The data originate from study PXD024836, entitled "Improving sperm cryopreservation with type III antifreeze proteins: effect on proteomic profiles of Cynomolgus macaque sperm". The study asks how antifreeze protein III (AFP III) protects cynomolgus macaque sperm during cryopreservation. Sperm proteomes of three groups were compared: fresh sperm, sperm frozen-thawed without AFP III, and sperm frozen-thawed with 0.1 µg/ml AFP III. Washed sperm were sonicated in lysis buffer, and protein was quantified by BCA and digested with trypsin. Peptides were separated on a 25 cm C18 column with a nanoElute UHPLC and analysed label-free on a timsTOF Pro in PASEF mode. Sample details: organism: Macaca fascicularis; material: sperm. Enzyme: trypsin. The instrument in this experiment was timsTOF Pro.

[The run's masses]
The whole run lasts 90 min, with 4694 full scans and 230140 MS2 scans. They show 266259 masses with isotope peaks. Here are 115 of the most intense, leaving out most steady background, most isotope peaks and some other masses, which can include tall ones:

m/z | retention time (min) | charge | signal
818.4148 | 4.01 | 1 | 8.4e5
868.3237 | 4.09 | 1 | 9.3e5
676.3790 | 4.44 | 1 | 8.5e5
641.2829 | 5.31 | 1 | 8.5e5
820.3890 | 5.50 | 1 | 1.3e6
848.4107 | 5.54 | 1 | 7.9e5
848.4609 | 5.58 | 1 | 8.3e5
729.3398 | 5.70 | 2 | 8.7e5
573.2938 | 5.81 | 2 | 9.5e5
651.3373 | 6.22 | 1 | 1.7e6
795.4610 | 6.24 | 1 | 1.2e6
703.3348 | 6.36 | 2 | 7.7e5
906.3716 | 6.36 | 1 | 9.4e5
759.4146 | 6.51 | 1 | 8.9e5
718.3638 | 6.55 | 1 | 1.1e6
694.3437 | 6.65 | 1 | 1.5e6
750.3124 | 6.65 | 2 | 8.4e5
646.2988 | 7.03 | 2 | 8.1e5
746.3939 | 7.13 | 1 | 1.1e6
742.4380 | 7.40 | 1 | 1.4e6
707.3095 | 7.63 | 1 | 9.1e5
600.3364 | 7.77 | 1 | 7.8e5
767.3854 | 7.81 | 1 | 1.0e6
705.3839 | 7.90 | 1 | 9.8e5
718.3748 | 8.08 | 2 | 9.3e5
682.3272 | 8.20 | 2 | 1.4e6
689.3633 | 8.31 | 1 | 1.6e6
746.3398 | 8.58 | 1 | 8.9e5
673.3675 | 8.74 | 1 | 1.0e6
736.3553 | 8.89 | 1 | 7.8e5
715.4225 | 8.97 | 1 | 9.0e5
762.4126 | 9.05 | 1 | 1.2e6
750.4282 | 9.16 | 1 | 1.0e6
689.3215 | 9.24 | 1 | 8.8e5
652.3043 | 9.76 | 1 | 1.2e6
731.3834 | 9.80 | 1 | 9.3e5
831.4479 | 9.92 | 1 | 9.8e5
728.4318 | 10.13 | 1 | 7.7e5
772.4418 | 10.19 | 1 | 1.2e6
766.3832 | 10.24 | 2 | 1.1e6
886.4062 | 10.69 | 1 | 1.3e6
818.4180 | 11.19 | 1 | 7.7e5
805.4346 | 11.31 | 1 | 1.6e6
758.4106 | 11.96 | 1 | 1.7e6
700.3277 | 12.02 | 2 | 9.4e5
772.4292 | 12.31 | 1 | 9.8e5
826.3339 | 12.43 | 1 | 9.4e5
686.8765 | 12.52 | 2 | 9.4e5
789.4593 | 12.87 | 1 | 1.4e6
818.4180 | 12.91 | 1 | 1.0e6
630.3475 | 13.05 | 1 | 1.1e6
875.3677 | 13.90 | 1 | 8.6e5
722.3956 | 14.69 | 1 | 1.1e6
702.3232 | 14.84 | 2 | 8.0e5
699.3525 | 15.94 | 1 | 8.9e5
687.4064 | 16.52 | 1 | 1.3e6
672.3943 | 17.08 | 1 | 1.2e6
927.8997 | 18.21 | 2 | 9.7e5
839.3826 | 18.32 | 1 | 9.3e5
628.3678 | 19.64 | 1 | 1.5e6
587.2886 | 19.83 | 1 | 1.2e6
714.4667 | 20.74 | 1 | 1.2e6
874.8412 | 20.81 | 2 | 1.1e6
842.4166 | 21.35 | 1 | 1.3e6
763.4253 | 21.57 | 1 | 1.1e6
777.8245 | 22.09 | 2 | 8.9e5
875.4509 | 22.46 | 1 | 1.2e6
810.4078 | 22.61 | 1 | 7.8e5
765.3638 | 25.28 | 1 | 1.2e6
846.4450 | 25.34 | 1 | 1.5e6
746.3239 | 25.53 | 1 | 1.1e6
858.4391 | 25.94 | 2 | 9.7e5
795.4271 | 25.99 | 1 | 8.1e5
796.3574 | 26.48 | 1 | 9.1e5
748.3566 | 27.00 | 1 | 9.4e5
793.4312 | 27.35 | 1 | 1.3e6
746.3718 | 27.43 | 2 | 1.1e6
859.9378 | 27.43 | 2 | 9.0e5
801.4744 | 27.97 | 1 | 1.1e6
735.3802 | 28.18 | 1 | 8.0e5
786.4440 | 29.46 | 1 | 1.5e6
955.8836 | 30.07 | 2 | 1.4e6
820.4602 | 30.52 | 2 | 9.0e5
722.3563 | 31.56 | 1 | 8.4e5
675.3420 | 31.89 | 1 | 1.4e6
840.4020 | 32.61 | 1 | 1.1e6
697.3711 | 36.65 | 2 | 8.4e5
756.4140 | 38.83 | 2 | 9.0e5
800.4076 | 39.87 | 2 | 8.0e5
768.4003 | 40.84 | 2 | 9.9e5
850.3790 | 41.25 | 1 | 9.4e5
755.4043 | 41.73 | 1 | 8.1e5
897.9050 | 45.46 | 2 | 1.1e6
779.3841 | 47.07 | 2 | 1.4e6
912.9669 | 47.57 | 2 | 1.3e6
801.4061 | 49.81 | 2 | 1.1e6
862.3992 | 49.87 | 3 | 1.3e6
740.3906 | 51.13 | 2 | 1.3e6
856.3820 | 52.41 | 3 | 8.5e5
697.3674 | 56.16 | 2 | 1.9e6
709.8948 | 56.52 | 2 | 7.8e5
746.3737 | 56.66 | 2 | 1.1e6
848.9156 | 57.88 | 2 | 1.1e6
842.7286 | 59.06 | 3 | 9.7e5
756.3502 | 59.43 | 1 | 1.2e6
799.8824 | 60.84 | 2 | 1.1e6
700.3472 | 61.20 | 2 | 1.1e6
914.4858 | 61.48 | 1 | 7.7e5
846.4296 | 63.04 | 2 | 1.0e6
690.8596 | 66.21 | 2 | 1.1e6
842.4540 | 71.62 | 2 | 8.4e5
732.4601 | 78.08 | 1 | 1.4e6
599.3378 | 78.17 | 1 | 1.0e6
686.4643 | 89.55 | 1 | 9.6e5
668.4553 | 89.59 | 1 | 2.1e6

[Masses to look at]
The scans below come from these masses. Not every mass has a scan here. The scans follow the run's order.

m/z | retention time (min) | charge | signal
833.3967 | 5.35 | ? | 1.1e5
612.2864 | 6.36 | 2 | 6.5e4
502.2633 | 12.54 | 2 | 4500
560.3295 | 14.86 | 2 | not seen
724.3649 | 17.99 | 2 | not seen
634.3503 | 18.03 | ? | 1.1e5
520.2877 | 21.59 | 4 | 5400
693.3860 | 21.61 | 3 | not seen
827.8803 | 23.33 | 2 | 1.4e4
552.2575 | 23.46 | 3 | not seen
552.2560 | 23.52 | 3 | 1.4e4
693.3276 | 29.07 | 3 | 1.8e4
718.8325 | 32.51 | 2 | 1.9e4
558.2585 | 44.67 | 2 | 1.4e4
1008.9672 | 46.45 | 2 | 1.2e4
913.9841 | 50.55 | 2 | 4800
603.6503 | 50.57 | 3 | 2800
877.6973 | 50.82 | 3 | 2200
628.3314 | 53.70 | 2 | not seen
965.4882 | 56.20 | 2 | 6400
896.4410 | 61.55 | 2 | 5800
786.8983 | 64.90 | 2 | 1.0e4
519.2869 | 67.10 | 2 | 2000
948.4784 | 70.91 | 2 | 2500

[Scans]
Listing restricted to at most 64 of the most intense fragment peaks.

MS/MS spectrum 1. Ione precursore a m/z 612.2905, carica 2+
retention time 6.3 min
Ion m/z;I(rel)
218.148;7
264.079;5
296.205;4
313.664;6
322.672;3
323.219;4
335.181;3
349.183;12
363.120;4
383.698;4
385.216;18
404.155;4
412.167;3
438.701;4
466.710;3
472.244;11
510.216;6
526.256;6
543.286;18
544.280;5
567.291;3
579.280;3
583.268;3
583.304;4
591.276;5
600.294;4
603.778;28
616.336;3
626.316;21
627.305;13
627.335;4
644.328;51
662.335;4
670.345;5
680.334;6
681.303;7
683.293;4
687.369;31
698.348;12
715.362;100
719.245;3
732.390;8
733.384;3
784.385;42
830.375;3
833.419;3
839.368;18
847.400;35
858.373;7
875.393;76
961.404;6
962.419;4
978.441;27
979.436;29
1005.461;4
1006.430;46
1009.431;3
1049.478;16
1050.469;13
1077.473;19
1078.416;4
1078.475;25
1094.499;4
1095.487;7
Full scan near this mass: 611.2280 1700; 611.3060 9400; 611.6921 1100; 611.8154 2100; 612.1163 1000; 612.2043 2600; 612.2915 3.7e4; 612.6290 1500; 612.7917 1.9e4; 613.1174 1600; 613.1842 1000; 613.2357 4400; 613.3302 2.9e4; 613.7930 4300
Potential peptides:
1. RLDSATAC(cam)MAK 99%
Peaks accounted for:
- 218.148: y2
- 681.303: y6
- 839.368: y8
- 385.216: b3
- 472.244: b4
- 543.286: b5
- 644.328: b6
- 322.672: b6 2+
- 715.362: b7
- 875.393: b8
- 1006.430: b9
- 1077.473: b10
- 1049.478: y10-H2O
- 1050.469: y10-NH3
- 526.256: b5-NH3
- 626.316: b6-H2O
- 627.305: b6-NH3
- 313.664: b6-H2O 2+
- 698.348: b7-NH3
- 349.183: b7-H2O 2+
- 858.373: b8-NH3
- 616.336: a6
- 687.369: a7
- 847.400: a8
- 978.441: a9
- 603.778: precursor-NH3 2+
- 404.155: int(ATAC(cam))
- 979.436: a9 isotope
- 1078.475: b10 isotope

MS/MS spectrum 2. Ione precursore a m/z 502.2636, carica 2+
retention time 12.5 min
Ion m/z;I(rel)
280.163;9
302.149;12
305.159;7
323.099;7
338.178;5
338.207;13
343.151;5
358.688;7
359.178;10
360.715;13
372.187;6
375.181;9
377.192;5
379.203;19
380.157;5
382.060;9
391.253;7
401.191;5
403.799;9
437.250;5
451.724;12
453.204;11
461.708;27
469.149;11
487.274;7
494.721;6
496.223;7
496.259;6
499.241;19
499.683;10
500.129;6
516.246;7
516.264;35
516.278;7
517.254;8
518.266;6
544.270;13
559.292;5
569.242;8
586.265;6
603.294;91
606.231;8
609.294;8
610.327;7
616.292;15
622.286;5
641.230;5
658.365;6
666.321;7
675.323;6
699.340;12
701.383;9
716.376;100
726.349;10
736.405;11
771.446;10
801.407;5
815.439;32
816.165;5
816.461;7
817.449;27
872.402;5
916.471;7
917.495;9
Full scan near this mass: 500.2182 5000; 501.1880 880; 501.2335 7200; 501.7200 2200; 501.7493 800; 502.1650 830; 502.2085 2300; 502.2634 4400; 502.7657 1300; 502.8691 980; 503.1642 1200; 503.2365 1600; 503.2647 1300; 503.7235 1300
Potential peptides:
1. STVISHGFR 99%
Peaks accounted for:
- 379.203: y3
- 516.264: y4
- 603.294: y5
- 302.149: y5 2+
- 716.376: y6
- 358.688: y6 2+
- 815.439: y7
- 916.471: y8
- 305.159: y2-NH3
- 499.241: y4-NH3
- 586.265: y5-NH3
- 699.340: y6-NH3
- 338.178: int(ISH)

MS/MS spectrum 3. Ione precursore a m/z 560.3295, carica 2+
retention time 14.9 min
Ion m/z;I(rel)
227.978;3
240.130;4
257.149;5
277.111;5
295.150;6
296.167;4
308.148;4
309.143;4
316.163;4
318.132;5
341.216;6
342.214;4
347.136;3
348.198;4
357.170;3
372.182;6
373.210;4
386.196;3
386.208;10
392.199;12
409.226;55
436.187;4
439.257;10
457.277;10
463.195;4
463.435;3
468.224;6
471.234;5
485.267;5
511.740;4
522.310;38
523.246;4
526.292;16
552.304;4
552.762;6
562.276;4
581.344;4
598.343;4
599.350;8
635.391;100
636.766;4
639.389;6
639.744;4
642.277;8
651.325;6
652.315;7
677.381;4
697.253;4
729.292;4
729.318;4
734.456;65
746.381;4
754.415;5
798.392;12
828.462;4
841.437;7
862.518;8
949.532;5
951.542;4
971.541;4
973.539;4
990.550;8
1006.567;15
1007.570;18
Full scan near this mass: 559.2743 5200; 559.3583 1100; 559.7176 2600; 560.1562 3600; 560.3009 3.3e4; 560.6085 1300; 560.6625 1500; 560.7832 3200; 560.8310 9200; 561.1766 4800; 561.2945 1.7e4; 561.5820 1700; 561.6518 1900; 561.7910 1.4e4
Potential peptides:
1. IGSQVIIPHR 99%
Peaks accounted for:
- 409.226: y3
- 522.310: y4
- 635.391: y5
- 734.456: y6
- 862.518: y7
- 1006.567: y9
- 386.196: b4
- 485.267: b5
- 598.343: b6
- 295.150: y2-NH3
- 392.199: y3-NH3
- 240.130: b3-H2O
- 341.216: int(QVI)
- 348.198: int(IPH)
- 372.182: int(GSQV)
- 1007.570: y9 isotope

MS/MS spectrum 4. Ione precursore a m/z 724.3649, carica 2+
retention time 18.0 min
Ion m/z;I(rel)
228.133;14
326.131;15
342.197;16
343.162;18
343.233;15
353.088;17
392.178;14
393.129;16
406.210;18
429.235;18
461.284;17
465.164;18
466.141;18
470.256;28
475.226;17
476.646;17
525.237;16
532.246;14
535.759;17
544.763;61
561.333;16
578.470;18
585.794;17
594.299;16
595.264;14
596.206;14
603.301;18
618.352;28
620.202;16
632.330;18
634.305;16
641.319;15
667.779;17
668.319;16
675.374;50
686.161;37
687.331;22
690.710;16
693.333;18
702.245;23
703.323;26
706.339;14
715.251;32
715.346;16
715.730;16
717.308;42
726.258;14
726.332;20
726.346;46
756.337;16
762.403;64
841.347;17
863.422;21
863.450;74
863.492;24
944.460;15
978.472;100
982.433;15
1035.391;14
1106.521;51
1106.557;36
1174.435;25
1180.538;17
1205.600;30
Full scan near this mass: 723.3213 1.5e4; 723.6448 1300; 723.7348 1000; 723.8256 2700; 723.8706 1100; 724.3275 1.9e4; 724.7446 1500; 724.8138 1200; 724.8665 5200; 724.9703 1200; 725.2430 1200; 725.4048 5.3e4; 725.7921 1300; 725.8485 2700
Potential peptides:
1. IEVQDTSGGTTALR 99%
Peaks accounted for:
- 561.333: y5
- 618.352: y6
- 675.374: y7
- 762.403: y8
- 863.450: y9
- 978.472: y10
- 1106.521: y11
- 1205.600: y12
- 603.301: y12 2+
- 342.197: b3
- 470.256: b4
- 544.763: y11-H2O 2+
- 594.299: y12-H2O 2+
- 668.319: b6-H2O
- 756.337: b7-NH3
- 715.346: precursor-H2O 2+

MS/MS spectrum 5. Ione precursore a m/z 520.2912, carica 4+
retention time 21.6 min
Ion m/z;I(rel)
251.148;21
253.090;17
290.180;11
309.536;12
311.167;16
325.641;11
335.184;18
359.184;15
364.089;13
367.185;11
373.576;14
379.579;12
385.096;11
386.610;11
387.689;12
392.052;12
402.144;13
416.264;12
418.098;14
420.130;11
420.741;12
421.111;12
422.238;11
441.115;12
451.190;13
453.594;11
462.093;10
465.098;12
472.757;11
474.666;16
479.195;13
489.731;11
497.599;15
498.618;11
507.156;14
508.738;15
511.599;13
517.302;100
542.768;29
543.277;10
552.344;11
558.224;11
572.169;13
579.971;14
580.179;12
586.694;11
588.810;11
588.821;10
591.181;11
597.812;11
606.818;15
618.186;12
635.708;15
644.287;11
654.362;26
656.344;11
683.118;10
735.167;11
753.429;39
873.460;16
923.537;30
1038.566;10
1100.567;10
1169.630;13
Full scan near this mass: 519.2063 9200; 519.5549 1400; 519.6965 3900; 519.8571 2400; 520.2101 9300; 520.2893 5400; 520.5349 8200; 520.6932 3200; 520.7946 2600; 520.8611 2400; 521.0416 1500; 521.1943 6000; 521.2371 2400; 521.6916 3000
Potential peptides:
1. KPVNLHTIHDGIVHTIQR 90%
Peaks accounted for:
- 416.264: y3
- 517.302: y4
- 654.362: y5
- 753.429: y6
- 923.537: y8
- 1038.566: y9
- 552.344: b5
- 606.818: b11 2+
- 422.238: b4-NH3
- 597.812: b11-H2O 2+
- 311.167: int(PVN)

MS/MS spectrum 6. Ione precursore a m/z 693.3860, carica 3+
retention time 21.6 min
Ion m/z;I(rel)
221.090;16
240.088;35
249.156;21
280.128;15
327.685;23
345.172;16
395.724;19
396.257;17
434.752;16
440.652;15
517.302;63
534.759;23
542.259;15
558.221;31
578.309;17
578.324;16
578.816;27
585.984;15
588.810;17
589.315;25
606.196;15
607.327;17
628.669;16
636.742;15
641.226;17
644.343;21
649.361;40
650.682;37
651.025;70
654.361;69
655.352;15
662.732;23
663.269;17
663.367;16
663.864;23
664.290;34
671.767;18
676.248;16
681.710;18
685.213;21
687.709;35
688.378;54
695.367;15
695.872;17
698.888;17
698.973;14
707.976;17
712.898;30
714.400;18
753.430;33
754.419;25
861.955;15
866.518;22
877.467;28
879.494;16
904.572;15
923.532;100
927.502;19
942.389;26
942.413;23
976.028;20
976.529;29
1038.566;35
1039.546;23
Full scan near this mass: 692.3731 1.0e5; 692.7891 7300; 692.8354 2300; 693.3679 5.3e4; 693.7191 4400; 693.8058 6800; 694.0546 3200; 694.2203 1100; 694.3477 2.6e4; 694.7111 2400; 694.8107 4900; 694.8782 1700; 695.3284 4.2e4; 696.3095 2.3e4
Same neutral mass as scan 5, at another charge and at about the same time. Shared peaks include that scan's y4, y5, y6, y8 and y9.
Potential peptides:
1. KPVNLHTIHDGIVHTIQR 90%
Peaks accounted for:
- 517.302: y4
- 654.361: y5
- 327.685: y5 2+
- 753.430: y6
- 866.518: y7
- 923.532: y8
- 1038.566: y9
- 695.367: y12 2+
- 877.467: y15 2+
- 395.724: b7 2+
- 578.309: b10 2+
- 663.367: b12 2+
- 712.898: b13 2+
- 879.494: b16-H2O 2+
- 687.709: precursor-NH3 3+
- 663.864: b12 2+ isotope
- 695.872: y12 2+ isotope

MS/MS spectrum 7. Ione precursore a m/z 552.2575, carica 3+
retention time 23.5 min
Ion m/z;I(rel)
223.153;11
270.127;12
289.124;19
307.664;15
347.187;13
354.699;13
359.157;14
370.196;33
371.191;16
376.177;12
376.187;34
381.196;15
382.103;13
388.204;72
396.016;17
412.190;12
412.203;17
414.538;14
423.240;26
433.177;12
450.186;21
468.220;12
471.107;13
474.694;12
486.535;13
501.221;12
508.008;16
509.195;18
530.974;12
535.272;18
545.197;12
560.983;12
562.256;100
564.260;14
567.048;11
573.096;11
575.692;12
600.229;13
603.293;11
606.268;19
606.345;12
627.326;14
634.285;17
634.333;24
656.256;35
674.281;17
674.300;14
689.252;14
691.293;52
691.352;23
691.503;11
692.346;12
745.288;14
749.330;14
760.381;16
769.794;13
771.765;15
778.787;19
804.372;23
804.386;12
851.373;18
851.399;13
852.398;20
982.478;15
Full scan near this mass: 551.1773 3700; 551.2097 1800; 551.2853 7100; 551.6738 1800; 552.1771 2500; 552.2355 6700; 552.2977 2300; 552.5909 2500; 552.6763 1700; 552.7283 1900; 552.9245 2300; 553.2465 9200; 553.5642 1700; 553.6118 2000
Potential peptides:
1. LHHFVGC(cam)LEWNDK 99%
Peaks accounted for:
- 376.187: y3
- 562.256: y4
- 691.293: y5
- 804.386: y6
- 634.285: y10 2+
- 388.204: b3
- 535.272: b4
- 634.333: b5
- 691.352: b6
- 851.399: b7
- 359.157: y3-NH3
- 674.281: y5-NH3
- 370.196: b3-H2O
- 223.153: a2
- 606.345: a5
- 545.197: int(EWND)

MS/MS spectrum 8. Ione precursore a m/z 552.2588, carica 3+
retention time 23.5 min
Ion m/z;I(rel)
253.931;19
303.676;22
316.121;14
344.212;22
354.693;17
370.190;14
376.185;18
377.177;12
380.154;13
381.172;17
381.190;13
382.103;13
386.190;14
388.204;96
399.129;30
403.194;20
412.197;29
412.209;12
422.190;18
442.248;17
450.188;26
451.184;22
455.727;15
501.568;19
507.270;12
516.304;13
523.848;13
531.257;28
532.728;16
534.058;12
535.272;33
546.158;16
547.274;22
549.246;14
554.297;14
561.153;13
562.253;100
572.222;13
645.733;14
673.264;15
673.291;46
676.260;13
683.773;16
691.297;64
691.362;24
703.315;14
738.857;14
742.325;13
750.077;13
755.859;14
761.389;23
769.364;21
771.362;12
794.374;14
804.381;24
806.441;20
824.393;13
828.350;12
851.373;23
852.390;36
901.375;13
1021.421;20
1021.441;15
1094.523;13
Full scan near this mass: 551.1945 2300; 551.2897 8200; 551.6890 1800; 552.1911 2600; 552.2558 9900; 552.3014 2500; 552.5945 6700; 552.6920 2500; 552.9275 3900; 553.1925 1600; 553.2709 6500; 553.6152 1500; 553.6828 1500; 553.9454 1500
The same precursor as scan 7 and at about the same time. Recurring here: scan 7's b3, b4, b6, y3, y4, y5 and y6.
Potential peptides:
1. LHHFVGC(cam)LEWNDK 99%
Peaks accounted for:
- 376.185: y3
- 562.253: y4
- 691.297: y5
- 804.381: y6
- 1021.441: y8
- 771.362: y12 2+
- 388.204: b3
- 535.272: b4
- 691.362: b6
- 547.274: b9 2+
- 673.291: y5-H2O
- 370.190: b3-H2O
- 422.190: int(HHF)

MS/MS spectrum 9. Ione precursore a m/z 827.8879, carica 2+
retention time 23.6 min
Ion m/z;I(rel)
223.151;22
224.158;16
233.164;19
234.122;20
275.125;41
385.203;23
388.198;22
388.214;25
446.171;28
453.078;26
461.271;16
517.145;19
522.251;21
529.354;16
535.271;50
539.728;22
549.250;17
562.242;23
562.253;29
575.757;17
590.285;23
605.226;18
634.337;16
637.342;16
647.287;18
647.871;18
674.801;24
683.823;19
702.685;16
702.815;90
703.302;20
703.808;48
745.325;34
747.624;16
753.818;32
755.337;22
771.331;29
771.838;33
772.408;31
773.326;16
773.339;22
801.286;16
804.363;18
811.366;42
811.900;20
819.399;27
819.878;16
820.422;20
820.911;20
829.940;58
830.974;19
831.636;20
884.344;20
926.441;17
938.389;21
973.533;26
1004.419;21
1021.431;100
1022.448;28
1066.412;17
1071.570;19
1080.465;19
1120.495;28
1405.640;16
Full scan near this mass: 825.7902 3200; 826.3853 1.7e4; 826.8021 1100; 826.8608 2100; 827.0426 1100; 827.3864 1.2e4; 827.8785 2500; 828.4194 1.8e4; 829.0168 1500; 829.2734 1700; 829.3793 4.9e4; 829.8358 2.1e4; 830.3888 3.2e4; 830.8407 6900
The same neutral mass as scan 8, at another charge and at about the same time. Recurring here: that scan's b4, y4 and y8.
Potential peptides:
1. LHHFVGC(cam)LEWNDK 90%
Peaks accounted for:
- 562.253: y4
- 1021.431: y8
- 1120.495: y9
- 702.815: y11 2+
- 535.271: b4
- 634.337: b5
- 223.151: a2

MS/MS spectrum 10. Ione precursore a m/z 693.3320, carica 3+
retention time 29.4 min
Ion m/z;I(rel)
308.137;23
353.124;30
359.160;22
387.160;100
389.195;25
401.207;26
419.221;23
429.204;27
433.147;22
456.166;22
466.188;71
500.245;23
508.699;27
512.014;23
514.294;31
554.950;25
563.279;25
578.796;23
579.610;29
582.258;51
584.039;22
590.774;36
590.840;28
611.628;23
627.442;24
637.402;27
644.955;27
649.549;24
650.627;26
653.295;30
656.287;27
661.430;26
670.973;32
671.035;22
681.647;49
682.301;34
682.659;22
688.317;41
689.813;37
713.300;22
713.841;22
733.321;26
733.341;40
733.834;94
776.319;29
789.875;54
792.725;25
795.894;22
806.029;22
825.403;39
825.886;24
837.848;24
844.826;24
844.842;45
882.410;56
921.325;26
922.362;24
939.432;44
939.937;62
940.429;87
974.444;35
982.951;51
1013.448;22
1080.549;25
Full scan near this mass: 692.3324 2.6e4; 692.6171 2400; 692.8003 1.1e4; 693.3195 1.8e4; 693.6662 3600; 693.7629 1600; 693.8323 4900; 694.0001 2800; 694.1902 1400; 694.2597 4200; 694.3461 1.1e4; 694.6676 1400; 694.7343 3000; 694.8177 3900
Potential peptides:
1. ISNNAISTSDHTALAQFC(cam)K 99%
Peaks accounted for:
- 582.258: y4
- 653.295: y5
- 419.221: y7 2+
- 689.813: y12 2+
- 733.341: y13 2+
- 789.875: y14 2+
- 825.403: y15 2+
- 882.410: y16 2+
- 939.432: y17 2+
- 982.951: y18 2+
- 429.204: b4
- 500.245: b5
- 974.444: y18-NH3 2+
- 401.207: a4
- 387.160: int(SNNA)
- 939.937: y17 2+ isotope

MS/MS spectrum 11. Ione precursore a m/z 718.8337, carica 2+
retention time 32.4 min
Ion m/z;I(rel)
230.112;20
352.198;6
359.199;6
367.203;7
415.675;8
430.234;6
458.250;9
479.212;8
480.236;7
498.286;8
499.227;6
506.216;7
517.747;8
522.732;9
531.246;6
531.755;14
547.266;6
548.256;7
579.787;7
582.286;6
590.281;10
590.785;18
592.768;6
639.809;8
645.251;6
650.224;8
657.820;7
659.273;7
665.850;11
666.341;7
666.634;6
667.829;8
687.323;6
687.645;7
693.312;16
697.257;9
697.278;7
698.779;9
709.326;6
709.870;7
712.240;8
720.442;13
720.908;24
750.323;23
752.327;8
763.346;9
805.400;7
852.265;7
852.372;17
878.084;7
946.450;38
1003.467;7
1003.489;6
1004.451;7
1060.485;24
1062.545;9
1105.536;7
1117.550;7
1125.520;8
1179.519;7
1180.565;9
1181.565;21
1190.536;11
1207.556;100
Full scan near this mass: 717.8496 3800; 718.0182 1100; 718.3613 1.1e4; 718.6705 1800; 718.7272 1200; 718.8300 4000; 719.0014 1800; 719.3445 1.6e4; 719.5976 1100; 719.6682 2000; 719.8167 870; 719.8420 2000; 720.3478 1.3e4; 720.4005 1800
Potential peptides:
1. NGPVHGMGPVGGFPN 85%
2. anything else 15%
Peaks accounted for:
- 230.112: y2
- 590.281: y6
- 693.312: b7
- 750.323: b8
- 946.450: b10
- 1003.489: b11
- 1060.485: b12
- 1207.556: b13
- 415.675: b9-NH3 2+
- 1190.536: b13-NH3

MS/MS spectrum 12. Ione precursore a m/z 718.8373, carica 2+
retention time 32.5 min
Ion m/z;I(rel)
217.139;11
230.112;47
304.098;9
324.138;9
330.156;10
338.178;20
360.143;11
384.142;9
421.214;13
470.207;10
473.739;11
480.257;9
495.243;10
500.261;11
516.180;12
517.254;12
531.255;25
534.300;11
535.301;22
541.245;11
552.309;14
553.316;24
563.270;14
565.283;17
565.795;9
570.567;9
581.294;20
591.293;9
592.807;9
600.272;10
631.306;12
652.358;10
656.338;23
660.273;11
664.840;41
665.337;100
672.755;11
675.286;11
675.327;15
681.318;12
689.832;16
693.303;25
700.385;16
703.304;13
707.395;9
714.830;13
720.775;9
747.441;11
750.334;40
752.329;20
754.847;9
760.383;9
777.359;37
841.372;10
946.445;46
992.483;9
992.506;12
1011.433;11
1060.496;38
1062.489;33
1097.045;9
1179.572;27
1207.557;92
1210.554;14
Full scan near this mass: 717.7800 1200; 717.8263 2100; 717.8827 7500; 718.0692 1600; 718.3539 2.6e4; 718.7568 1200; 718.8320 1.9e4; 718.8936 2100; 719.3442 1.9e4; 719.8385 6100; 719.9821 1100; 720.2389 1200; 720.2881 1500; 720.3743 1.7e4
Same precursor as scan 11 and at about the same time. Shared peaks include scan 11's b7, b8, b10, b12, b13 and y2.
Potential peptides:
1. NGPVHGMGPVGGFPN 55%
2. anything else 45%
Peaks accounted for:
- 230.112: y2
- 693.303: b7
- 750.334: b8
- 946.445: b10
- 473.739: b10 2+
- 1060.496: b12
- 1207.557: b13
- 675.286: b7-H2O

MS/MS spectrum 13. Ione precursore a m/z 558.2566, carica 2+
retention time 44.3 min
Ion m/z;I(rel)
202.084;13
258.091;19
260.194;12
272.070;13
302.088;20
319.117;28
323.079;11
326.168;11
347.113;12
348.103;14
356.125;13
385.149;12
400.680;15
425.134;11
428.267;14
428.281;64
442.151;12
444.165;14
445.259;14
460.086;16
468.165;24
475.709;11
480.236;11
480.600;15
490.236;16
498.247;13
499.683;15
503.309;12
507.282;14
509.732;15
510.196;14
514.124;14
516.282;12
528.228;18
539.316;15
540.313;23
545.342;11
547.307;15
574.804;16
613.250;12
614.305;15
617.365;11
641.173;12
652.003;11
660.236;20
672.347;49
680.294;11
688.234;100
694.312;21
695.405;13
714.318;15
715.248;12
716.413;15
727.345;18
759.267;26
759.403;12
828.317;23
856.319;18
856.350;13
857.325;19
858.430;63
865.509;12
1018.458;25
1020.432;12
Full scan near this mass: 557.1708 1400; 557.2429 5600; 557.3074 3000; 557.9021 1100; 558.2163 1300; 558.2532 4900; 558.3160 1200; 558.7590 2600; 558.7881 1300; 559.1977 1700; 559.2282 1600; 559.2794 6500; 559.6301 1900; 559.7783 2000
Potential peptides:
1. PC(cam)WDEPAIK 98%
Peaks accounted for:
- 260.194: y2
- 428.281: y4
- 672.347: y6
- 858.430: y7
- 1018.458: y8
- 509.732: y8 2+
- 258.091: b2
- 444.165: b3
- 688.234: b5
- 856.319: b7
- 539.316: y5-H2O
- 660.236: a5
- 857.325: b7 isotope

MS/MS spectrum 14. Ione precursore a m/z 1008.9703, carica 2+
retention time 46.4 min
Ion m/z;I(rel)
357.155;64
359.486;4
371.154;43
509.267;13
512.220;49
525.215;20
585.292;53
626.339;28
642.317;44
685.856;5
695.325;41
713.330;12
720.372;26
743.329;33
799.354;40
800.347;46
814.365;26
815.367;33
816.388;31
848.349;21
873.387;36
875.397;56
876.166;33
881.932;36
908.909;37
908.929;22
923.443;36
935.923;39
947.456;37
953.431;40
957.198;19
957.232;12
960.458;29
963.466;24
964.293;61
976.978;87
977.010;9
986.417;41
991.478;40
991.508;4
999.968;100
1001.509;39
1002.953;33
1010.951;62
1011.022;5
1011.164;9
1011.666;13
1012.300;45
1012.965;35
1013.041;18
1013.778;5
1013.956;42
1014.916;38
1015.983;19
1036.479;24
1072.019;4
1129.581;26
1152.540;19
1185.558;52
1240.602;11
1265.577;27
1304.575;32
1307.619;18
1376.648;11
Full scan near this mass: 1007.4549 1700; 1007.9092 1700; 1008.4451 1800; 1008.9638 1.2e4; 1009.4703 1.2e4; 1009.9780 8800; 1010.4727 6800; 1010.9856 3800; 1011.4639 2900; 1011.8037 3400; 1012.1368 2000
Potential peptides: no reliable match

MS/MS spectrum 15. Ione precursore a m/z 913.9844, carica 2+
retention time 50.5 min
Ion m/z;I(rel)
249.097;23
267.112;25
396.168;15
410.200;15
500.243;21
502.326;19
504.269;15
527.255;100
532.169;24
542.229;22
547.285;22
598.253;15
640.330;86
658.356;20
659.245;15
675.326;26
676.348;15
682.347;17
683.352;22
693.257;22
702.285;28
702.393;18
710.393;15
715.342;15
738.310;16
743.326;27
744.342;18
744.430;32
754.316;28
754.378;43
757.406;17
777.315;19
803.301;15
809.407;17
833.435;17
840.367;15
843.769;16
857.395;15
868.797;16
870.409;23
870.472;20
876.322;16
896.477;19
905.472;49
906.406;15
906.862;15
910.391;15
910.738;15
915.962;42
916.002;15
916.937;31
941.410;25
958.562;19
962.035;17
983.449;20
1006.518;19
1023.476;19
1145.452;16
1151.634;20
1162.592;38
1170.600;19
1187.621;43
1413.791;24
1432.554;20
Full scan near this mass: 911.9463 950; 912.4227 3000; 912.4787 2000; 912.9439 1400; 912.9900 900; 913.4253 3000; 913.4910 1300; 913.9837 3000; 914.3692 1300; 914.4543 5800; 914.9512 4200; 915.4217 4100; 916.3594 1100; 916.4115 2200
Potential peptides:
1. HEFILNDTLNQTIIR 99%
Peaks accounted for:
- 502.326: y4
- 744.430: y6
- 958.562: y8
- 1187.621: y10
- 1413.791: y12
- 527.255: b4
- 640.330: b5
- 754.378: b6
- 1170.600: y10-NH3
- 249.097: b2-H2O
- 396.168: b3-H2O
- 905.472: precursor-NH3 2+

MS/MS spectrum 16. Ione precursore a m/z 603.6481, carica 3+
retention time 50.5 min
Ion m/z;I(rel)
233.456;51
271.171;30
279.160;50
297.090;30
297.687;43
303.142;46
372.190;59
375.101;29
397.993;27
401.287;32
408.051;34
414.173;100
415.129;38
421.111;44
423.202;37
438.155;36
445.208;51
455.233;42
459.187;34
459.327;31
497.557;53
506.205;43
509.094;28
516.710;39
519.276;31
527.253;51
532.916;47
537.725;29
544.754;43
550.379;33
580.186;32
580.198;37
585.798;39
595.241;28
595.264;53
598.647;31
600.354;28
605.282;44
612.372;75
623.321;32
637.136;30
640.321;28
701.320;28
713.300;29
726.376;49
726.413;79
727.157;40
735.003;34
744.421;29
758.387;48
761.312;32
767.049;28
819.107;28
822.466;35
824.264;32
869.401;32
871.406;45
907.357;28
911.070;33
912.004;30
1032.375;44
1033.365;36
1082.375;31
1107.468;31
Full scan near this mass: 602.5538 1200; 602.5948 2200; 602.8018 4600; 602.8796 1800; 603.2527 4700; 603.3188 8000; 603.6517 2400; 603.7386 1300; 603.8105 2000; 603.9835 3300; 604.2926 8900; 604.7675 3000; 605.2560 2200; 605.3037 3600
Potential peptides:
1. HEFILNDTLNQT(-h2o)IIR 35%
2. anything else 65%
Peaks accounted for:
- 612.372: y5
- 726.413: y6
- 414.173: b3
- 527.253: b4
- 869.401: b7
- 271.171: y2-NH3
- 297.687: y5-H2O 2+
- 822.466: y7-NH3
- 519.276: y9-H2O 2+

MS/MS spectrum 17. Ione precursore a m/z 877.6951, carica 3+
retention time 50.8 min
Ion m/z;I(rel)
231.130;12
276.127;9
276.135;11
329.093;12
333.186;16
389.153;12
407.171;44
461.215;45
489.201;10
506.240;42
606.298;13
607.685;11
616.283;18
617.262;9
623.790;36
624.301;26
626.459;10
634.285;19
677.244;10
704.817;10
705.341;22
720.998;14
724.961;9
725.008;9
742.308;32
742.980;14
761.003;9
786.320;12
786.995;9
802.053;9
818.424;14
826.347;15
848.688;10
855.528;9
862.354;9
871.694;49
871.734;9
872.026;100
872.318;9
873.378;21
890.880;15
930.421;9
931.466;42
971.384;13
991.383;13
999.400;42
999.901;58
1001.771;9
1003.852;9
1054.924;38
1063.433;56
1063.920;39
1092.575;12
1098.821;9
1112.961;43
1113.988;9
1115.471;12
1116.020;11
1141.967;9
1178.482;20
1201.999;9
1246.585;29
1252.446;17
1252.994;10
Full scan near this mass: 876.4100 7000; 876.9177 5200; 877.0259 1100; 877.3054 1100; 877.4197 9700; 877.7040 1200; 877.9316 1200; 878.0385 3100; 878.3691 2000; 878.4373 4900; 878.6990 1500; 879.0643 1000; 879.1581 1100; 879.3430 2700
Potential peptides:
1. QFMVQGC(cam)ENMC(cam)PSMNLFSHGTR 90%
Peaks accounted for:
- 333.186: y3
- 931.466: y8
- 1246.585: y11
- 623.790: y11 2+
- 826.347: y14 2+
- 890.880: y15 2+
- 999.400: y17 2+
- 1063.433: y18 2+
- 1112.961: y19 2+
- 742.308: y19 3+
- 276.135: b2
- 407.171: b3
- 506.240: b4
- 634.285: b5
- 1178.482: b20 2+
- 1054.924: y18-NH3 2+
- 616.283: b5-H2O
- 617.262: b5-NH3
- 606.298: a5
- 871.694: precursor-H2O 3+
- 872.026: precursor-NH3 3+
- 999.901: y17 2+ isotope

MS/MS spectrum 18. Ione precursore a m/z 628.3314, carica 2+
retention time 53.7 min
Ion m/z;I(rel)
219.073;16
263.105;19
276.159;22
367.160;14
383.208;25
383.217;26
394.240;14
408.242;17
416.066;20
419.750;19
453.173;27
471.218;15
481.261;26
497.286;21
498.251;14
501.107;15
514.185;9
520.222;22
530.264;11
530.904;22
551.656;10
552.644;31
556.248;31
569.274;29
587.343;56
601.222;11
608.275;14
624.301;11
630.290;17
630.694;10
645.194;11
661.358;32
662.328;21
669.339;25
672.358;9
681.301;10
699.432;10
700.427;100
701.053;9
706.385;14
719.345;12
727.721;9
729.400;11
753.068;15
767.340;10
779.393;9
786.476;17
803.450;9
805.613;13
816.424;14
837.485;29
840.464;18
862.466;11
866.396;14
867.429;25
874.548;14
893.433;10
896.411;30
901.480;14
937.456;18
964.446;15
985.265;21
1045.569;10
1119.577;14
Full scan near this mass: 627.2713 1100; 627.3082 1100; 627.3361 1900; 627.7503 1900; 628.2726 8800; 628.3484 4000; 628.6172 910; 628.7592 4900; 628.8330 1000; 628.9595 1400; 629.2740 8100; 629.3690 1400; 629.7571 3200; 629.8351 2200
Potential peptides:
1. FDGVHLGIIER 40%
2. anything else 60%
Peaks accounted for:
- 587.343: y5
- 700.427: y6
- 837.485: y7
- 497.286: y9 2+
- 263.105: b2
- 556.248: b5
- 669.339: b6

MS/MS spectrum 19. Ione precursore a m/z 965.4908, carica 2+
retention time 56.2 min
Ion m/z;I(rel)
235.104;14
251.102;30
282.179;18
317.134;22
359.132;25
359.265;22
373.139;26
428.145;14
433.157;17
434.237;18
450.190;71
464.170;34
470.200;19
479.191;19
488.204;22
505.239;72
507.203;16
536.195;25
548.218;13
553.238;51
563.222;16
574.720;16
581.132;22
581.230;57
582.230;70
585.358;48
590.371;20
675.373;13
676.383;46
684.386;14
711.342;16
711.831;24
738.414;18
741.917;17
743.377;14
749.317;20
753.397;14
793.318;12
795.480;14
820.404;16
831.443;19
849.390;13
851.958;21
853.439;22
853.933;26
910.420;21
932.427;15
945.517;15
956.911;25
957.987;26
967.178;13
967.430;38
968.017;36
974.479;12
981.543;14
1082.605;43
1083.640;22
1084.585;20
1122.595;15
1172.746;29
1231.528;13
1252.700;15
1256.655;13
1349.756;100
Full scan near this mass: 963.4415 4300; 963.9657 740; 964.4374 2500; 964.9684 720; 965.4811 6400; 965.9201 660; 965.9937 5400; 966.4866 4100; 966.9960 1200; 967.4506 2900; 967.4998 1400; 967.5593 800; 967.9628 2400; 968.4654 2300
Potential peptides:
1. YSQAMPAVTEGPIPEVLK 99%
Peaks accounted for:
- 359.265: y3
- 585.358: y5
- 795.480: y7
- 981.543: y9
- 1082.605: y10
- 1252.700: y12
- 1349.756: y13
- 675.373: y13 2+
- 251.102: b2
- 450.190: b4
- 581.230: b5
- 749.317: b7
- 831.443: y16-H2O 2+
- 563.222: b5-H2O
- 932.427: b9-NH3
- 553.238: a5

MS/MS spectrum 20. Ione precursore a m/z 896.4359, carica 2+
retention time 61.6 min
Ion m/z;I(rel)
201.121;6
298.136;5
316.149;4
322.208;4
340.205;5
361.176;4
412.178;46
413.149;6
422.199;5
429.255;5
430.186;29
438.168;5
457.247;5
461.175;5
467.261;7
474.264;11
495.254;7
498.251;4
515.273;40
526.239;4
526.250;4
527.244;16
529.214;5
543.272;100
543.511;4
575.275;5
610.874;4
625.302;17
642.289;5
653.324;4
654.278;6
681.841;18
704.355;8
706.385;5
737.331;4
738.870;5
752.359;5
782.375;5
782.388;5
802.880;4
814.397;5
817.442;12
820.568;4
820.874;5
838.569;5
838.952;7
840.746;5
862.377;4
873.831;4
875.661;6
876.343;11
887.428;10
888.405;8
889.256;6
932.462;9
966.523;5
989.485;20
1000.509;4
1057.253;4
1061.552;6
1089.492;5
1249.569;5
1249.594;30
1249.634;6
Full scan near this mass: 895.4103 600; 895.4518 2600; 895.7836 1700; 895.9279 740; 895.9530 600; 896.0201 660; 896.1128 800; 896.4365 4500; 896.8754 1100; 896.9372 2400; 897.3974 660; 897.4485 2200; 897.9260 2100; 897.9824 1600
Potential peptides:
1. DLSNLPYGDLTEIGER 85%
2. DLNSLPYGDLTEIGER 15%
Peaks accounted for, taking the likeliest candidate:
- 361.176: y3
- 474.264: y4
- 704.355: y6
- 817.442: y7
- 932.462: y8
- 989.485: y9
- 495.254: y9 2+
- 1249.594: y11
- 625.302: y11 2+
- 681.841: y12 2+
- 738.870: y13 2+
- 782.388: y14 2+
- 316.149: b3
- 430.186: b4
- 543.272: b5
- 457.247: y4-NH3
- 298.136: b3-H2O
- 412.178: b4-H2O
- 526.250: b5-NH3
- 201.121: a2
- 887.428: precursor-H2O 2+

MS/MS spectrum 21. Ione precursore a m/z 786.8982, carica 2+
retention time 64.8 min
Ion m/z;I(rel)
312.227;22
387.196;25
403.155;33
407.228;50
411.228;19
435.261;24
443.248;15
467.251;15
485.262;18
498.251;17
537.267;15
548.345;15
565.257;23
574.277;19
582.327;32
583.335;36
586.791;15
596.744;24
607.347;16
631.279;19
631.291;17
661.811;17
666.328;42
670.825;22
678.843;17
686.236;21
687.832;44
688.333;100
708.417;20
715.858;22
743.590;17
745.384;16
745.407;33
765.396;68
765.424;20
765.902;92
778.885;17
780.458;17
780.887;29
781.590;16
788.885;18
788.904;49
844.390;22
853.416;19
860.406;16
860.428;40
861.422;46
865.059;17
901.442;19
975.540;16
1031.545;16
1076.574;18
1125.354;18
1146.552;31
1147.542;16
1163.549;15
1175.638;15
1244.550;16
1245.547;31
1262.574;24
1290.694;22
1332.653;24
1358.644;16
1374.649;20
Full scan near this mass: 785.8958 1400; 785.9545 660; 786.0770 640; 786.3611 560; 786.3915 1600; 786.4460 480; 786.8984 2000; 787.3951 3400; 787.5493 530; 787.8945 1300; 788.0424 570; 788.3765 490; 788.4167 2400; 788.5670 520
Potential peptides:
1. VVLDDK(carb)DYFLFR 90%
Peaks accounted for:
- 745.407: y5
- 860.428: y6
- 1031.545: y7
- 1146.552: y8
- 631.291: y9 2+
- 1374.649: y10
- 687.832: y10 2+
- 312.227: b3
- 1244.550: y9-NH3
- 678.843: y10-H2O 2+

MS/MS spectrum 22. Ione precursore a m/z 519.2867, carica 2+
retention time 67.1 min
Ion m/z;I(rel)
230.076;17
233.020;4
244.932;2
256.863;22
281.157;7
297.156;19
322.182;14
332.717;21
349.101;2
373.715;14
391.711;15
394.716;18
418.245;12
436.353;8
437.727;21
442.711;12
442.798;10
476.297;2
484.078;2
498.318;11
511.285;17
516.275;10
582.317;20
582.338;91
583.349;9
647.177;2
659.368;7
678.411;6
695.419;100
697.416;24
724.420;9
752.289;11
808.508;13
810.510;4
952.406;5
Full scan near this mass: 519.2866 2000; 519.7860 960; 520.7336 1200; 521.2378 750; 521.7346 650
Potential peptides:
1. NDILFLFR 98%
Peaks accounted for:
- 322.182: y2
- 582.338: y4
- 695.419: y5
- 808.508: y6
- 230.076: b2
- 418.245: y3-NH3

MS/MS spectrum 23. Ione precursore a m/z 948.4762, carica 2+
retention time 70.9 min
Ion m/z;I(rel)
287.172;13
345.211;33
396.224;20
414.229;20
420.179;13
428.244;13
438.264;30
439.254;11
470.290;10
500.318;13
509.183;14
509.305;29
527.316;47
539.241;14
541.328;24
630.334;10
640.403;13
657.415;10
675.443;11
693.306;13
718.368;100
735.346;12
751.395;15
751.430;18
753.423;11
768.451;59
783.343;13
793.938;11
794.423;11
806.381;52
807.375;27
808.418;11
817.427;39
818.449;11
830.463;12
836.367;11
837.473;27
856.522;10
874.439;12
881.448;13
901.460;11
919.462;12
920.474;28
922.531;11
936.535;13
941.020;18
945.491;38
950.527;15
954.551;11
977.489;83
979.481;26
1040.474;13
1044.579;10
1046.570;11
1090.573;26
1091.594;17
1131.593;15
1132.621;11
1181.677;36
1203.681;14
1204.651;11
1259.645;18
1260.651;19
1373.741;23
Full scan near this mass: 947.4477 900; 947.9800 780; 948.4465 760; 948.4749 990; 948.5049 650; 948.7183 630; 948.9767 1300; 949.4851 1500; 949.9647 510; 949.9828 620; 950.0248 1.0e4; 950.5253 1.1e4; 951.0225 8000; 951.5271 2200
Potential peptides:
1. LASYEEILPELVSSSMK 80%
2. anything else 20%
Peaks accounted for:
- 539.241: y5
- 751.395: y7
- 977.489: y9
- 1090.573: y10
- 1203.681: y11
- 693.306: b6
- 806.381: b7
- 919.462: b8
- 901.460: b8-H2O

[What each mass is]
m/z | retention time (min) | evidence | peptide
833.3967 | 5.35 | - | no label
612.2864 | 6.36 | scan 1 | RLDSATAC(cam)MAK
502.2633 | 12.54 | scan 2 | STVISHGFR
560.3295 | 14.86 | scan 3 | IGSQVIIPHR
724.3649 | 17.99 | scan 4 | IEVQDTSGGTTALR
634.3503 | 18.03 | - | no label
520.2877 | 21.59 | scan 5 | KPVNLHTIHDGIVHTIQR
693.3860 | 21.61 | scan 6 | KPVNLHTIHDGIVHTIQR
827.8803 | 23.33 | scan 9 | LHHFVGC(cam)LEWNDK
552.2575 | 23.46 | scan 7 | LHHFVGC(cam)LEWNDK
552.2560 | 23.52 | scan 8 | LHHFVGC(cam)LEWNDK
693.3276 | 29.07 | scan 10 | ISNNAISTSDHTALAQFC(cam)K
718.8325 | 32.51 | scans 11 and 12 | NGPVHGMGPVGGFPN
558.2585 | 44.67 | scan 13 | PC(cam)WDEPAIK
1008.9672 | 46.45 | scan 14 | no label
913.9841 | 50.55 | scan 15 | HEFILNDTLNQTIIR
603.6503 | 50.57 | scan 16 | HEFILNDTLNQT(-h2o)IIR (only a guess)
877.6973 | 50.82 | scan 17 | QFMVQGC(cam)ENMC(cam)PSMNLFSHGTR
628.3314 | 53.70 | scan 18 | FDGVHLGIIER (only a guess)
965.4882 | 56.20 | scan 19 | YSQAMPAVTEGPIPEVLK
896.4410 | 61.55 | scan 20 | DLSNLPYGDLTEIGER
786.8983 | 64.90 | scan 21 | VVLDDK(carb)DYFLFR
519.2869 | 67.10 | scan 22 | NDILFLFR
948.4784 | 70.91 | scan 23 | LASYEEILPELVSSSMK (uncertain)